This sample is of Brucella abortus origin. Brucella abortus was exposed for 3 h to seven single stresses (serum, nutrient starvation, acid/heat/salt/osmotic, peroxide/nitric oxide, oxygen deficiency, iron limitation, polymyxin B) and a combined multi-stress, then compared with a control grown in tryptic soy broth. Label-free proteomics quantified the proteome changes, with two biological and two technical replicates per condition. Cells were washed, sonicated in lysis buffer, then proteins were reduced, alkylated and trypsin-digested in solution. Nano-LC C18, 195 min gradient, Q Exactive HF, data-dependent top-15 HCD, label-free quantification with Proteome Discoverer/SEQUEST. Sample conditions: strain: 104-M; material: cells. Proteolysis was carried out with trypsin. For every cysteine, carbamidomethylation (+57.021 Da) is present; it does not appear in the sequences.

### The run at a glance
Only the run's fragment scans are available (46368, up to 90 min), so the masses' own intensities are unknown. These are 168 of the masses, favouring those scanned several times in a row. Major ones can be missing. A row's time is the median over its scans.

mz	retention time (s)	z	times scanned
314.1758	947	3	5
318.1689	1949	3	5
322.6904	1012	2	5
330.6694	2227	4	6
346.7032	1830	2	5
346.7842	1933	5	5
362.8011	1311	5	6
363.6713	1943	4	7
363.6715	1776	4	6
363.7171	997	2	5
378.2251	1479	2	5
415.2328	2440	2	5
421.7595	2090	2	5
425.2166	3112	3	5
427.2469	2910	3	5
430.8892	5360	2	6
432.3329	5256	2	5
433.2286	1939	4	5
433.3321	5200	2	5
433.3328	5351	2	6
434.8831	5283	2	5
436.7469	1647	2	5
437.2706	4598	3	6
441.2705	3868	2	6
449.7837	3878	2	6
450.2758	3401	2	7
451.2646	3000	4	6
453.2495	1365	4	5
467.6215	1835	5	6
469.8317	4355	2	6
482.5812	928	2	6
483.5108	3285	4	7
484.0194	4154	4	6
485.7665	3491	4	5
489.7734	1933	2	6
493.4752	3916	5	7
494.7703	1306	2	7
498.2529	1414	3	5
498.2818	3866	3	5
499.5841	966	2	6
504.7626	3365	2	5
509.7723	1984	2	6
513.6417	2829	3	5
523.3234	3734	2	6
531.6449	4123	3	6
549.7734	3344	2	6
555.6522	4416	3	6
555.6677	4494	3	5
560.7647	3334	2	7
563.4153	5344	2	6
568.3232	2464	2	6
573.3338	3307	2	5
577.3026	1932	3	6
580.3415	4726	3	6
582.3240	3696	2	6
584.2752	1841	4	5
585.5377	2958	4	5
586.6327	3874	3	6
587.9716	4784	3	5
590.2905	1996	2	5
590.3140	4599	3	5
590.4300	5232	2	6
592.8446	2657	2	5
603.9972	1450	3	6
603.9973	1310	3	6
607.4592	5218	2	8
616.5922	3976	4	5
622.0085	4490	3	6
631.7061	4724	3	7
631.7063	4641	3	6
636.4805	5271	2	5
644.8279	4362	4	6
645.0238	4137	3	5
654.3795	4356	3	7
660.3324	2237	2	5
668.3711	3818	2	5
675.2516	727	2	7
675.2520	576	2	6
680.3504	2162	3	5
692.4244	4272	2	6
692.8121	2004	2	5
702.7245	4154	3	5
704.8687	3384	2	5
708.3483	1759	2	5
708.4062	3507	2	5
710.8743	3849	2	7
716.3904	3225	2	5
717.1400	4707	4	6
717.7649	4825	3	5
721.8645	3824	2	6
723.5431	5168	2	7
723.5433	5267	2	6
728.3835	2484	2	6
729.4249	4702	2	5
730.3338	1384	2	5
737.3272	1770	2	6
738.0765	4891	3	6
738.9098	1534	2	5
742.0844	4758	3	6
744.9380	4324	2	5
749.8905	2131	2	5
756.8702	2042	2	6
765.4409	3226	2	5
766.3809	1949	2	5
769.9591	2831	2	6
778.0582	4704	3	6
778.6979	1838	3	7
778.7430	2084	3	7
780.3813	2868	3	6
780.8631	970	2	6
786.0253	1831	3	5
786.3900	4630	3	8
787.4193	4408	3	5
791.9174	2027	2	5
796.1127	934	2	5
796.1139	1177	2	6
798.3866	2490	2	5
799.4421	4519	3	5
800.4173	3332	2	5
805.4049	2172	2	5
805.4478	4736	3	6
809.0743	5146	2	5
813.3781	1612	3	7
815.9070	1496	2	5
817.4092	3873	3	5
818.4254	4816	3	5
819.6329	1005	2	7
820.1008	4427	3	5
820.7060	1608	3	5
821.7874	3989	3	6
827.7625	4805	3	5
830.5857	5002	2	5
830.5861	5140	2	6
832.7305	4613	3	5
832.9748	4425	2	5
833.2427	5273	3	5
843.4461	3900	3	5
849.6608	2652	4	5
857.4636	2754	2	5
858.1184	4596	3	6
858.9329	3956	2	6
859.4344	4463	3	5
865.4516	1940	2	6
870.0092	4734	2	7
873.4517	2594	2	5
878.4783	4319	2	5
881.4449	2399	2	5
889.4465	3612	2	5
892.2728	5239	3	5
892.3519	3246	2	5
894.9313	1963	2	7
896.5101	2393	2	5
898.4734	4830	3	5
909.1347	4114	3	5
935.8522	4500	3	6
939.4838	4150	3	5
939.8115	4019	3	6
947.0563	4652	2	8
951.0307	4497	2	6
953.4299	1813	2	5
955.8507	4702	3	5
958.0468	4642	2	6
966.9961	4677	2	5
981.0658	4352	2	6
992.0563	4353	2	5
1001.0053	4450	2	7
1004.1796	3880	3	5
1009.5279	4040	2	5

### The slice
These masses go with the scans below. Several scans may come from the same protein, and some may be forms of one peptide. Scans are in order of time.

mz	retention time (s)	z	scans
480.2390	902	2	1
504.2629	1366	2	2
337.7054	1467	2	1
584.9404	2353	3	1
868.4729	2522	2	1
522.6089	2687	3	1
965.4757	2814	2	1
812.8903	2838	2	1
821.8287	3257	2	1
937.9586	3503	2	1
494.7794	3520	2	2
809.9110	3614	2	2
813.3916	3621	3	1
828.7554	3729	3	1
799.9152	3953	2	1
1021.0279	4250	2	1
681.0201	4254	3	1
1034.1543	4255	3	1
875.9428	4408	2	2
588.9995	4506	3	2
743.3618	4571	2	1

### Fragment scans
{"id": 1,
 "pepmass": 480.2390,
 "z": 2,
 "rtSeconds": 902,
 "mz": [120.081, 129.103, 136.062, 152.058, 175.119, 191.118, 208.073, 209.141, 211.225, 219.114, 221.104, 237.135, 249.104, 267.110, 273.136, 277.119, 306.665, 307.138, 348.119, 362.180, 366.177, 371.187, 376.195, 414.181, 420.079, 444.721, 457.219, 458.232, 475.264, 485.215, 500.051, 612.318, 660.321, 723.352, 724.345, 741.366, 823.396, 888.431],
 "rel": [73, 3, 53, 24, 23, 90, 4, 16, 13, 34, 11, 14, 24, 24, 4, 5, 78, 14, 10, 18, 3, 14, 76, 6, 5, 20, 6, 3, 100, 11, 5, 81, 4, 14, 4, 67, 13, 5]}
Plausible peptides:
#1 AFEHVSNR - 0.99
Identified fragments: F immonium = 120.081 | y1 = 175.119 | a2 = 191.118 | internal HV-CO = 209.141 | b2 = 219.114 | internal HV = 237.135 | internal EH = 267.110 | internal FE = 277.119 | y5++ = 306.665 | y6-H2O++ = 362.180 | internal EHV = 366.177 | y6++ = 371.187 | y3 = 376.195 | internal FEH = 414.181 | y7++ = 444.721 | a4 = 457.219 | y4 = 475.264 | b4 = 485.215 | y5 = 612.318 | y6-H2O = 723.352 | y6-NH3 = 724.345 | y6 = 741.366 | y7 = 888.431

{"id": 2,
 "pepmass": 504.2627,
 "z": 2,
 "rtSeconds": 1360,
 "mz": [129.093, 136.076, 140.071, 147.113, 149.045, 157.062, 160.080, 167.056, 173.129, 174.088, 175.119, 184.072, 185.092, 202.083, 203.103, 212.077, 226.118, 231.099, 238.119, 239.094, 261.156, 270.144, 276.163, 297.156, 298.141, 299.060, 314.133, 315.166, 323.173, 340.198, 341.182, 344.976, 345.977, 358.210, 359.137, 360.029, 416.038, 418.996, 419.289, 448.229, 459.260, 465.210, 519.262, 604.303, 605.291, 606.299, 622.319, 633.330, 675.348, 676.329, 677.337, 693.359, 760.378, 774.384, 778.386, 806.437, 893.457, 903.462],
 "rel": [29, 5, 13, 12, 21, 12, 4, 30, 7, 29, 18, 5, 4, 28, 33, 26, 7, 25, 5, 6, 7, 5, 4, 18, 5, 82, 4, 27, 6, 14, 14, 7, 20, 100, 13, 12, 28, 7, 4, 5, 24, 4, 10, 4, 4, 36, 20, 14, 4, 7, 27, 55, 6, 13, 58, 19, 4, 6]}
Plausible peptides:
#1 NSLAYTPNK - 0.99
Identified fragments: Y immonium = 136.076 | y1 = 147.113 | a2 = 174.088 | b2-H2O = 184.072 | b2 = 202.083 | y2 = 261.156 | b3-H2O = 297.156 | b3-NH3 = 298.141 | b3 = 315.166 | y3-H2O = 340.198 | y3-NH3 = 341.182 | y3 = 358.210 | y4 = 459.260 | y5-H2O = 604.303 | y5-NH3 = 605.291 | y5 = 622.319 | y6-H2O = 675.348 | y6-NH3 = 676.329 | y6 = 693.359 | y7 = 806.437

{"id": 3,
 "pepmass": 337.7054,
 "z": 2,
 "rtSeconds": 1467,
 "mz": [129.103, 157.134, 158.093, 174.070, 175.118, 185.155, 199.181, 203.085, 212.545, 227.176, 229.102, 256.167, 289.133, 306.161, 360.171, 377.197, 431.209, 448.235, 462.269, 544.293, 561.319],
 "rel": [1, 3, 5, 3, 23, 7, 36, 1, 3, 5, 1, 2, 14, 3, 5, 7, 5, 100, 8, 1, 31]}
Plausible peptides: no reliable match

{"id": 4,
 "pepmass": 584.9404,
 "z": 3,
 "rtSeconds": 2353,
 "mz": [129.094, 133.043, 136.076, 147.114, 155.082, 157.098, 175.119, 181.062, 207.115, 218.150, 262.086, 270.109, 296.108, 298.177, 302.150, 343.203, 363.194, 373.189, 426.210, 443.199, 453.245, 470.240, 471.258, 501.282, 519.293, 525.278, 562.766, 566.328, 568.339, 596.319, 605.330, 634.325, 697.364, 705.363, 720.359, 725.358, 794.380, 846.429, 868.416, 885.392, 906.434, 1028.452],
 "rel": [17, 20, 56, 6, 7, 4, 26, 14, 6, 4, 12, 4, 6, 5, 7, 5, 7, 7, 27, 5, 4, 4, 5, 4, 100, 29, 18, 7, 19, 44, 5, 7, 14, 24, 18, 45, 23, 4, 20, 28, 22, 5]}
Plausible peptides:
#1 RPGDVAECYADPGFAK - 0.99
Identified fragments: C(cam) immonium = 133.043 | Y immonium = 136.076 | y1 = 147.114 | internal PG = 155.082 | y2 = 218.150 | internal PGD = 270.109 | internal PGF = 302.150 | internal PGFA = 373.189 | b4 = 426.210 | b8++ = 443.199 | y5 = 519.293 | b5 = 525.278 | b6 = 596.319 | y6 = 634.325 | a7 = 697.364 | y7 = 705.363 | b7 = 725.358 | y8 = 868.416 | b8 = 885.392 | y9 = 1028.452

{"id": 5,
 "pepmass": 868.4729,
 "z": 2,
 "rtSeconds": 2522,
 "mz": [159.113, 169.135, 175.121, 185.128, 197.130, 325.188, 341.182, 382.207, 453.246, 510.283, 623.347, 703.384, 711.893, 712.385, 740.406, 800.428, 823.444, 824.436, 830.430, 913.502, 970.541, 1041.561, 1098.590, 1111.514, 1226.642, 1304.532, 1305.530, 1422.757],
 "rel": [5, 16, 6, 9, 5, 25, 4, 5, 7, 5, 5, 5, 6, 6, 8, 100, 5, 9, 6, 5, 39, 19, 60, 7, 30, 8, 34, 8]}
Plausible peptides:
#1 IAEPVQGAGIPETQAVR - 0.99
Identified fragments: internal PV-CO = 169.135 | y1 = 175.121 | b2 = 185.128 | internal PV = 197.130 | internal PVQ = 325.188 | internal PVQG = 382.207 | internal PVQGA = 453.246 | b5 = 510.283 | y6 = 703.384 | y14++ = 711.893 | y7 = 800.428 | b9 = 823.444 | y8 = 913.502 | y9 = 970.541 | y10 = 1041.561 | y11 = 1098.590 | y12 = 1226.642 | y14 = 1422.757

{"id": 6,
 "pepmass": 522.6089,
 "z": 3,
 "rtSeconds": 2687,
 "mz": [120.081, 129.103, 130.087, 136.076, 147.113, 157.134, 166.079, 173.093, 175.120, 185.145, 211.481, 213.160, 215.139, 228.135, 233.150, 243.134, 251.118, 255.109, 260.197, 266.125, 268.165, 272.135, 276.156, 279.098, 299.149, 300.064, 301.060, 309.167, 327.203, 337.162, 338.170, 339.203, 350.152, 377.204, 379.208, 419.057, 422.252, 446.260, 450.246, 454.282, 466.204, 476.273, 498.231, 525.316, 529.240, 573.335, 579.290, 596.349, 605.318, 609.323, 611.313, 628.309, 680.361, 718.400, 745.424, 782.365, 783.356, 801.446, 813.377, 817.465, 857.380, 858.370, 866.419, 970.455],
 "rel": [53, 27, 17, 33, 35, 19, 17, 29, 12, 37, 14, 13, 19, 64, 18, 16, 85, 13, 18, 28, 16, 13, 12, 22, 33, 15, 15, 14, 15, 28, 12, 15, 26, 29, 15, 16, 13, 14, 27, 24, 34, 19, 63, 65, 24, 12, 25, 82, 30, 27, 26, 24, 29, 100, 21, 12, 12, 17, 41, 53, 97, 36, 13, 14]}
Plausible peptides:
#1 DYIHVNDLAAGHLK - 0.99
Identified fragments: y1-H2O = 129.103 | y1-NH3 = 130.087 | Y immonium = 136.076 | y1 = 147.113 | y2 = 260.197 | internal AGH = 266.125 | b2 = 279.098 | internal AAGH = 337.162 | internal AGHL = 379.208 | y4 = 454.282 | internal HVND = 466.204 | y5 = 525.316 | b4 = 529.240 | y6 = 596.349 | b5 = 628.309 | b7 = 857.380 | b8 = 970.455

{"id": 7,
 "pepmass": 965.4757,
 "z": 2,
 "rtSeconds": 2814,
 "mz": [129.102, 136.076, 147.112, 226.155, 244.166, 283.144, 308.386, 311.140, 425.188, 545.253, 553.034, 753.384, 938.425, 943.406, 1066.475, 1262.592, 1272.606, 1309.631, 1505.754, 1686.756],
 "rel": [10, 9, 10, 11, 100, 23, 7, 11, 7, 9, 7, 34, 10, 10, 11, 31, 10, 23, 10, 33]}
Plausible peptides:
#1 YFNPVGAHESGLIGEDPK - 0.90
Identified fragments: y1-H2O = 129.102 | Y immonium = 136.076 | y1 = 147.112 | y2-H2O = 226.155 | y2 = 244.166 | a2 = 283.144 | b2 = 311.140 | b3 = 425.188 | y5 = 545.253 | y15++ = 753.384 | b12 = 1272.606 | y13 = 1309.631 | y15 = 1505.754 | b16 = 1686.756

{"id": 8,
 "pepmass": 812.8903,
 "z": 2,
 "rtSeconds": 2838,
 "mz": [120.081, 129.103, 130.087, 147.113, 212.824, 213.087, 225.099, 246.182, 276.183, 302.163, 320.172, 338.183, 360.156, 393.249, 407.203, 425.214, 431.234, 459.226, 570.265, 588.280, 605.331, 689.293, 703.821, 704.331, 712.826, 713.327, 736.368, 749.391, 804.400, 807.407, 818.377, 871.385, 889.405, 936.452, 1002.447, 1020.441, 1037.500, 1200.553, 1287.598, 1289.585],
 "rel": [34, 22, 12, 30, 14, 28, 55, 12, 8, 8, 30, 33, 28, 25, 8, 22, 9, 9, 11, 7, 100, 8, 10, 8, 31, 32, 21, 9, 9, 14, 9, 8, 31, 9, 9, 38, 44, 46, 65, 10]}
Plausible peptides:
#1 LSHSYTEAMPDFVK - 0.99
Identified fragments: F immonium = 120.081 | y1-H2O = 129.103 | y1-NH3 = 130.087 | y1 = 147.113 | internal PD = 213.087 | internal SH = 225.099 | y2 = 246.182 | b3-H2O = 320.172 | b3 = 338.183 | internal PDF = 360.156 | y3 = 393.249 | b4-H2O = 407.203 | b4 = 425.214 | internal PDFV = 459.226 | b5-H2O = 570.265 | b5 = 588.280 | y5 = 605.331 | y12-H2O++ = 703.821 | y12++ = 712.826 | y12++ iso1 = 713.327 | y6 = 736.368 | y7 = 807.407 | b7 = 818.377 | b8-H2O = 871.385 | b8 = 889.405 | y8 = 936.452 | b9-H2O = 1002.447 | b9 = 1020.441 | y9 = 1037.500 | y10 = 1200.553 | y11 = 1287.598

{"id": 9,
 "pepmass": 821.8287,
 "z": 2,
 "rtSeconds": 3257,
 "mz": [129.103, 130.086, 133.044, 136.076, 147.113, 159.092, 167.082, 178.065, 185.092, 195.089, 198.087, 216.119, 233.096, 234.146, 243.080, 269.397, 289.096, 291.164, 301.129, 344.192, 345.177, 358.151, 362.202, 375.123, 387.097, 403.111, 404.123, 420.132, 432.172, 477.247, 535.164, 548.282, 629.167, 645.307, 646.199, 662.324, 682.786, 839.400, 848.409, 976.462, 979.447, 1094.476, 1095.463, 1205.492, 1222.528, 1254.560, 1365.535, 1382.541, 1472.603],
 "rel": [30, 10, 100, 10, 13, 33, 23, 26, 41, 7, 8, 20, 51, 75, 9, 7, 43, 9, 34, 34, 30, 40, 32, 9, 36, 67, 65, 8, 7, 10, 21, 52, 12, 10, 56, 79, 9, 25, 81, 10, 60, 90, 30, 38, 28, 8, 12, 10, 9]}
Plausible peptides:
#1 EMCQDMWNWQSK - 0.99
Identified fragments: y1-H2O = 129.103 | y1-NH3 = 130.086 | C(cam) immonium = 133.044 | y1 = 147.113 | W immonium = 159.092 | a2 = 233.096 | y2 = 234.146 | b2-H2O = 243.080 | internal CQ = 289.096 | internal WN = 301.129 | y3-H2O = 344.192 | y3-NH3 = 345.177 | y3 = 362.202 | b3-H2O = 403.111 | internal CQD = 404.123 | internal MWN = 432.172 | internal MCQD = 535.164 | y4 = 548.282 | y5-NH3 = 645.307 | b5-H2O = 646.199 | y5 = 662.324 | y10-H2O++ = 682.786 | y6 = 848.409 | y7 = 979.447 | y8 = 1094.476 | y9-NH3 = 1205.492 | y9 = 1222.528 | y10-NH3 = 1365.535 | y10 = 1382.541
Another precursor seems to contribute: YGHYSLAAESMYDHSFQWGSK/3 at m/z 822.03, with y3 = 291.164 | b3 = 358.151 | y4 = 477.247 | y7 = 839.400 | y8 = 976.462 | y10 = 1254.560

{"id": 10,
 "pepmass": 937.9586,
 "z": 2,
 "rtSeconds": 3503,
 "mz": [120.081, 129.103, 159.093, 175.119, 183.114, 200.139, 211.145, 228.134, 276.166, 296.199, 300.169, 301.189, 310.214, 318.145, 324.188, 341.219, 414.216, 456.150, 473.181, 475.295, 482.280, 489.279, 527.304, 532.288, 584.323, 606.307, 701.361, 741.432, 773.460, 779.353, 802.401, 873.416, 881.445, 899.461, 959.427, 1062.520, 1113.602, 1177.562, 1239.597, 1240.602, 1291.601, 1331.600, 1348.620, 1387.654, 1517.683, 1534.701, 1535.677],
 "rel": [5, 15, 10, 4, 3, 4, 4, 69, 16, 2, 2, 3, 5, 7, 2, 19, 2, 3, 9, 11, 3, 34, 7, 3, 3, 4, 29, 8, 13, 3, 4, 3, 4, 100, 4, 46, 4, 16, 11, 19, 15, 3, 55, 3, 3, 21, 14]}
Plausible peptides:
#1 LNIWGNDYPTPDGTGVR - 0.99
Identified fragments: W immonium = 159.093 | y1 = 175.119 | a2 = 200.139 | b2 = 228.134 | b3-NH3 = 324.188 | b3 = 341.219 | internal NIW = 414.216 | internal WGND = 473.181 | y5 = 489.279 | b4 = 527.304 | b5 = 584.323 | y7 = 701.361 | y8 = 802.401 | y9-H2O = 881.445 | y9 = 899.461 | b8-NH3 = 959.427 | y10 = 1062.520 | y11 = 1177.562 | y12 = 1291.601 | y13-NH3 = 1331.600 | y13 = 1348.620 | y14-NH3 = 1517.683 | y14 = 1534.701

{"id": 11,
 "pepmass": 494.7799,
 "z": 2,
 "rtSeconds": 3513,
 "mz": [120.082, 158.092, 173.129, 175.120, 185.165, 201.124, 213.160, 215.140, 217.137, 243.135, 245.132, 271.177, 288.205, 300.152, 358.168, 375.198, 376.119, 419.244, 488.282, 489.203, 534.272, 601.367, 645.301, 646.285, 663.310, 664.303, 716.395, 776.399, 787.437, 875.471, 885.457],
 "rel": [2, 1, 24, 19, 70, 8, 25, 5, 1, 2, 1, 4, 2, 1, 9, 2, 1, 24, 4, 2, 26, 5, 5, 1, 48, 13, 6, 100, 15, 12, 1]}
Plausible peptides:
#1 LVIEDMLR - 0.99
Identified fragments: y1-NH3 = 158.092 | y1 = 175.120 | a2 = 185.165 | b2 = 213.160 | internal IE-CO = 215.140 | internal ML-CO = 217.137 | internal IE = 243.135 | internal ML = 245.132 | y2-NH3 = 271.177 | y2 = 288.205 | internal EDM = 376.119 | y3 = 419.244 | internal IEDM = 489.203 | y4 = 534.272 | y5-H2O = 645.301 | y5-NH3 = 646.285 | y5 = 663.310 | y6 = 776.399 | y7 = 875.471
Another precursor seems to contribute: SLADLLAER/2 at m/z 494.28, with b2 = 201.124 | y3 = 375.198 | y4 = 488.282 | y5 = 601.367 | y6 = 716.395 | y7 = 787.437

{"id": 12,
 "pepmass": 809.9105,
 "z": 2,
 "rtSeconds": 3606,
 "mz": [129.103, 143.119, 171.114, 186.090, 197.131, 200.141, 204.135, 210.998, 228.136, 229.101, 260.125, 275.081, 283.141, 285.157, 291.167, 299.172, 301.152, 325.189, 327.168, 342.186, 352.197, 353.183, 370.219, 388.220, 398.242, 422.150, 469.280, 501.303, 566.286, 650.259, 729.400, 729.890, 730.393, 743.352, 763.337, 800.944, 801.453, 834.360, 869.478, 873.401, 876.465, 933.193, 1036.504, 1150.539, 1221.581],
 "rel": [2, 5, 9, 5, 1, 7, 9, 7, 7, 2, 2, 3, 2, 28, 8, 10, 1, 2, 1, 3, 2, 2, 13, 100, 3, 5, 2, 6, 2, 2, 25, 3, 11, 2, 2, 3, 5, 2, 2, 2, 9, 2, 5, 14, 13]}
Plausible peptides:
#1 VANLANCFPMIPSGK - 0.99
Identified fragments: y1-H2O = 129.103 | a2 = 143.119 | b2 = 171.114 | internal AN = 186.090 | internal NL-CO = 200.141 | y2 = 204.135 | internal NL = 228.136 | internal PM = 229.101 | internal NC = 275.081 | b3 = 285.157 | y3 = 291.167 | internal ANL = 299.172 | internal PMI = 342.186 | y4 = 388.220 | b4 = 398.242 | internal NCF = 422.150 | b5 = 469.280 | y5 = 501.303 | y7 = 729.400 | b7 = 743.352 | b8-NH3 = 873.401 | y8 = 876.465 | y9 = 1036.504 | y10 = 1150.539 | y11 = 1221.581

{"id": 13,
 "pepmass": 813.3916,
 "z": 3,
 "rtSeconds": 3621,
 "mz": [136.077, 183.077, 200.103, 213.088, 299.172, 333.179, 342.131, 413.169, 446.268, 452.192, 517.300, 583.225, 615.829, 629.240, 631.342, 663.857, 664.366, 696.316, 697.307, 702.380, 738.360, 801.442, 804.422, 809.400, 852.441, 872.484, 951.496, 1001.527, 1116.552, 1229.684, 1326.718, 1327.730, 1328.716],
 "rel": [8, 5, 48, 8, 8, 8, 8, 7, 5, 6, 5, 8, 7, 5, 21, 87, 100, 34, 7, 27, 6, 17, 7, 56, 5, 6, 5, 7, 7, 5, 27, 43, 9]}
Plausible peptides:
#1 AHNEMLLPDEATDEAVANAIDAK - 0.99
Identified fragments: internal NAI = 299.172 | y3 = 333.179 | internal PDE = 342.131 | internal PDEA = 413.169 | y4 = 446.268 | b4 = 452.192 | y5 = 517.300 | b5 = 583.225 | internal PDEATD = 629.240 | y6 = 631.342 | b6 = 696.316 | y7 = 702.380 | y8 = 801.442 | b7 = 809.400 | y9 = 872.484 | y10 = 1001.527 | y11 = 1116.552

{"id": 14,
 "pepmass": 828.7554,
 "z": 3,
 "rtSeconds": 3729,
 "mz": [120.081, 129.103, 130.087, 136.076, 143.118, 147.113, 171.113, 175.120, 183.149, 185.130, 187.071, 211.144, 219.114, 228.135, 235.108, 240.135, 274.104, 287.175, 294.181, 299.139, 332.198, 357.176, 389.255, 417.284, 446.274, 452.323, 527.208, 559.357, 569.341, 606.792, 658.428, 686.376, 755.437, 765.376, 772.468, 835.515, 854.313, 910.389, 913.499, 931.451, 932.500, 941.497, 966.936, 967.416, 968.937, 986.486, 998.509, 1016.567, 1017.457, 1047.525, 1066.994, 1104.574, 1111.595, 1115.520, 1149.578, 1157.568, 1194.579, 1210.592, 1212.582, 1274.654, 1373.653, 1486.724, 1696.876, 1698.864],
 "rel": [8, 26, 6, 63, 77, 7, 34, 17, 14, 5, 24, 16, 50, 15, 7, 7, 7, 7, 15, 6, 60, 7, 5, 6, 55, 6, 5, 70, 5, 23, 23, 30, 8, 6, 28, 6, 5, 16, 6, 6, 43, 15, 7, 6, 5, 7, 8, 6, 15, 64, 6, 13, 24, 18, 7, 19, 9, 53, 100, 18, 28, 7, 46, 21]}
Plausible peptides:
#1 AVGESSEKPLLYYDCNVLGTLR - 0.99
Identified fragments: Y immonium = 136.076 | a2 = 143.118 | b2 = 171.113 | y1 = 175.120 | internal PL-CO = 183.149 | internal GE = 187.071 | internal PL = 211.144 | b3 = 228.135 | internal GES = 274.104 | b4 = 357.176 | y3 = 389.255 | y4 = 446.274 | internal KPLL = 452.323 | y5 = 559.357 | y6 = 658.428 | y7-NH3 = 755.437 | y7 = 772.468 | y8 = 932.500 | b10 = 998.509 | y9 = 1047.525 | b11 = 1111.595 | y20++ = 1157.568 | y10 = 1210.592 | b12 = 1274.654 | y11 = 1373.653 | y12 = 1486.724 | y14 = 1696.876

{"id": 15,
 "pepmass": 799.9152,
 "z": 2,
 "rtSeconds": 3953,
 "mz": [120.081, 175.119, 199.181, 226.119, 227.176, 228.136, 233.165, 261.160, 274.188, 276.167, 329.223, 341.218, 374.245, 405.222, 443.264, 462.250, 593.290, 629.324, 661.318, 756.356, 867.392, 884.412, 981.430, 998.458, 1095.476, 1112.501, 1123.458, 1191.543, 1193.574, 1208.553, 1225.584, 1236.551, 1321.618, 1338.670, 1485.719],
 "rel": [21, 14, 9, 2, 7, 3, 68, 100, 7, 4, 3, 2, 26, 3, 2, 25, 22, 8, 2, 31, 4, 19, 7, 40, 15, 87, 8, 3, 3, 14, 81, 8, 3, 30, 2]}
Plausible peptides:
#1 IFILNNQYMGMVR - 0.99
Identified fragments: F immonium = 120.081 | y1 = 175.119 | internal IL-CO = 199.181 | internal IL = 227.176 | internal LN = 228.136 | a2 = 233.165 | b2 = 261.160 | y2 = 274.188 | internal ILN = 341.218 | b3 = 374.245 | y4 = 462.250 | y5 = 593.290 | y11-NH3++ = 661.318 | y6 = 756.356 | y7-NH3 = 867.392 | y7 = 884.412 | y8-NH3 = 981.430 | y8 = 998.458 | y9-NH3 = 1095.476 | y9 = 1112.501 | y10-NH3 = 1208.553 | y10 = 1225.584 | y11 = 1338.670

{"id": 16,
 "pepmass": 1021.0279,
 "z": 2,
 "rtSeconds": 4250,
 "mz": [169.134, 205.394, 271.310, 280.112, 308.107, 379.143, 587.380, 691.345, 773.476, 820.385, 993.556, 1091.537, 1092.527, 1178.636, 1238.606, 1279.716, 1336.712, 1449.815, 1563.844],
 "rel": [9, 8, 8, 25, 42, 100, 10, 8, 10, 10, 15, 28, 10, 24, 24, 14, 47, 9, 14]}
Plausible peptides:
#1 CFAVNLGTGQGYSVLDVIK - 0.99
Identified fragments: a2 = 280.112 | b2 = 308.107 | b3 = 379.143 | y5 = 587.380 | y7 = 773.476 | y9 = 993.556 | y11 = 1178.636 | y13 = 1336.712 | y14 = 1449.815 | y15 = 1563.844

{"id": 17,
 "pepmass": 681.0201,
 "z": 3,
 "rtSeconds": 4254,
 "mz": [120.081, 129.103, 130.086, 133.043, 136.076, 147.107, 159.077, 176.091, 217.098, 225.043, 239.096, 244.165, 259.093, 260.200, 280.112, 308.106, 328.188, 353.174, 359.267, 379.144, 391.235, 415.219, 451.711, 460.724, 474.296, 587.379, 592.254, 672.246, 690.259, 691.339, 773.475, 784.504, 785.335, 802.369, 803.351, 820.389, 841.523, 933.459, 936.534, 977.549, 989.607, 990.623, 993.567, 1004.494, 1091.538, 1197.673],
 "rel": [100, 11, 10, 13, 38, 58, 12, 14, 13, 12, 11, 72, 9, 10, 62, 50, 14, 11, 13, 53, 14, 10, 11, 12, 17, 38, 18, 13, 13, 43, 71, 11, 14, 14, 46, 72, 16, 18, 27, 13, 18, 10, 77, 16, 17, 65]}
The same neutral mass as scan 16, at another charge and at about the same time. Recurring here: that scan's b2, b3, y5, y7 and y9.
Plausible peptides:
#1 CFAVNLGTGQGYSVLDVIK - 0.99
Identified fragments: F immonium = 120.081 | y1-H2O = 129.103 | y1-NH3 = 130.086 | a1 = 133.043 | Y immonium = 136.076 | internal GT = 159.077 | y2 = 260.200 | a2 = 280.112 | b2 = 308.106 | internal VLD = 328.188 | y3 = 359.267 | b3 = 379.144 | internal SVLD = 415.219 | y4 = 474.296 | y5 = 587.379 | b5 = 592.254 | y7 = 773.475 | y8 = 936.534 | y9 = 993.567

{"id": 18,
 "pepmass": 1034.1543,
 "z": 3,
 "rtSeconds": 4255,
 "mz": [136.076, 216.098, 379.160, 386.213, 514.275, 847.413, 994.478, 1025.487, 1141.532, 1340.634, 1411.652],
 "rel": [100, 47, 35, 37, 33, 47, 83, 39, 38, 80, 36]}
Plausible peptides:
#1 NTYITTEVGQHQMWAAQFFGFEQPNR - 0.90
Identified fragments: Y immonium = 136.076 | b2 = 216.098 | b3 = 379.160 | y3 = 386.213 | y4 = 514.275 | y7 = 847.413 | y8 = 994.478 | y9 = 1141.532 | y11 = 1340.634 | y12 = 1411.652

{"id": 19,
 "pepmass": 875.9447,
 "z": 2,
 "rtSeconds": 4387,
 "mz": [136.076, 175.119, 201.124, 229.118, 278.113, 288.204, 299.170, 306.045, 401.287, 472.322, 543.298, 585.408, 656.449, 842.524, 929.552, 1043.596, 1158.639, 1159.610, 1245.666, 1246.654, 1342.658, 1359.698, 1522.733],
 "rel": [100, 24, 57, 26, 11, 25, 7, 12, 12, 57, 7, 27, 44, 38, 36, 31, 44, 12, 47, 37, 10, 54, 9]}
Plausible peptides:
#1 DLYNSDNSWAIAILR - 0.99
Identified fragments: Y immonium = 136.076 | y1 = 175.119 | a2 = 201.124 | b2 = 229.118 | internal YN = 278.113 | y2 = 288.204 | y3 = 401.287 | y4 = 472.322 | y5 = 585.408 | y6 = 656.449 | y7 = 842.524 | y8 = 929.552 | y9 = 1043.596 | y10 = 1158.639 | y11 = 1245.666 | y12-NH3 = 1342.658 | y12 = 1359.698

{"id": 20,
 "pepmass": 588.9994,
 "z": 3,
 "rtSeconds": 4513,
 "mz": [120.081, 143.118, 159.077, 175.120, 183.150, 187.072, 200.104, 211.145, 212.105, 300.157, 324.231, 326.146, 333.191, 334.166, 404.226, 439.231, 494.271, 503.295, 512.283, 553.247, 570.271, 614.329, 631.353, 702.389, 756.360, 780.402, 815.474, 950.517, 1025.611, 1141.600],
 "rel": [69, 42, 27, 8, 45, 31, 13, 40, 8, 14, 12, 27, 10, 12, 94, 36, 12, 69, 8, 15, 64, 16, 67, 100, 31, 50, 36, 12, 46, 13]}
Plausible peptides:
#1 GIPNNLMPIIAQVATGR - 0.99
Identified fragments: a2 = 143.118 | internal TG = 159.077 | y1 = 175.120 | internal IP-CO = 183.150 | internal AQ = 200.104 | internal IP = 211.145 | internal PN = 212.105 | internal PII = 324.231 | internal PNN = 326.146 | y3 = 333.191 | y4 = 404.226 | internal IPNN = 439.231 | y5 = 503.295 | internal PNNLM = 570.271 | y6-NH3 = 614.329 | y6 = 631.353 | y7 = 702.389 | y8 = 815.474 | b9 = 950.517 | y10 = 1025.611

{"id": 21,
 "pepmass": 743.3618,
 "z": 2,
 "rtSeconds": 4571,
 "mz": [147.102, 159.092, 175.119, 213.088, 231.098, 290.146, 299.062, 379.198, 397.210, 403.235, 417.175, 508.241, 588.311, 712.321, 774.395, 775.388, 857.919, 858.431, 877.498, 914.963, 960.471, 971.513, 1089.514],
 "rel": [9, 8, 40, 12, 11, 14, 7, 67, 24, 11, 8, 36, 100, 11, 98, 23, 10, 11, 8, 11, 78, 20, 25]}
Plausible peptides:
#1 [Gln->pyro-Glu]-QALTEWWGQIDR - 0.99
Identified fragments: W immonium = 159.092 | y1 = 175.119 | internal TE-H2O = 213.088 | internal TE = 231.098 | y2 = 290.146 | b4-H2O = 379.198 | b4 = 397.210 | y3 = 403.235 | internal TEW = 417.175 | b5-H2O = 508.241 | y5 = 588.311 | y6 = 774.395 | y7 = 960.471 | y8 = 1089.514

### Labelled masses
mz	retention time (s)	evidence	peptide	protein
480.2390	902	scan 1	AFEHVSNR	galE-1
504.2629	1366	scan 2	NSLAYTPNK	ilvB
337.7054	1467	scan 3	unlabelled	-
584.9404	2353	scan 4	RPGDVAECYADPGFAK	galE-1
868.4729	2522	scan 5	IAEPVQGAGIPETQAVR	ABC transporter, ATP-binding protein (Q57FT3)
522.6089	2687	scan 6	DYIHVNDLAAGHLK	galE-1
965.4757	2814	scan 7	YFNPVGAHESGLIGEDPK	galE-1
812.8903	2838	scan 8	LSHSYTEAMPDFVK	ilvB
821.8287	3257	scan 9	EMCQDMWNWQSK	galE-1
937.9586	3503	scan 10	LNIWGNDYPTPDGTGVR	galE-1
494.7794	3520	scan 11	LVIEDMLR	galE-1
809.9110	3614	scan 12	VANLANCFPMIPSGK	ilvB
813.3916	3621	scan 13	AHNEMLLPDEATDEAVANAIDAK	ilvB
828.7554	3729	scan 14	AVGESSEKPLLYYDCNVLGTLR	galE-1
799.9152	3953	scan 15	IFILNNQYMGMVR	ilvB
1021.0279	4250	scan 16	CFAVNLGTGQGYSVLDVIK	galE-1
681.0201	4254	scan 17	CFAVNLGTGQGYSVLDVIK	galE-1
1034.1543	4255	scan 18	NTYITTEVGQHQMWAAQFFGFEQPNR	ilvB
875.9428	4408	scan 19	DLYNSDNSWAIAILR	galE-1
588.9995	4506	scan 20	GIPNNLMPIIAQVATGR	galE-1
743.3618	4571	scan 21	[Gln->pyro-Glu]-QALTEWWGQIDR	ilvB

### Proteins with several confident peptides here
- Scans 1, 4, 6, 7, 9, 10, 11, 14, 16, 17, 19 and 20: 11 peptides of UDP-glucose 4-epimerase (galE-1, F8WJQ7). These scans cover residues 85-106, 153-210, 214-244, 254-280, 290-305 and 318-329 of its 335 residues.
- Scans 2, 8, 12, 13, 15, 18 and 21: 7 peptides of Acetolactate synthase (ilvB, Q57CB8). These scans cover residues 365-376, 381-389, 409-434, 491-503, 514-527 and 565-602 of its 607 residues.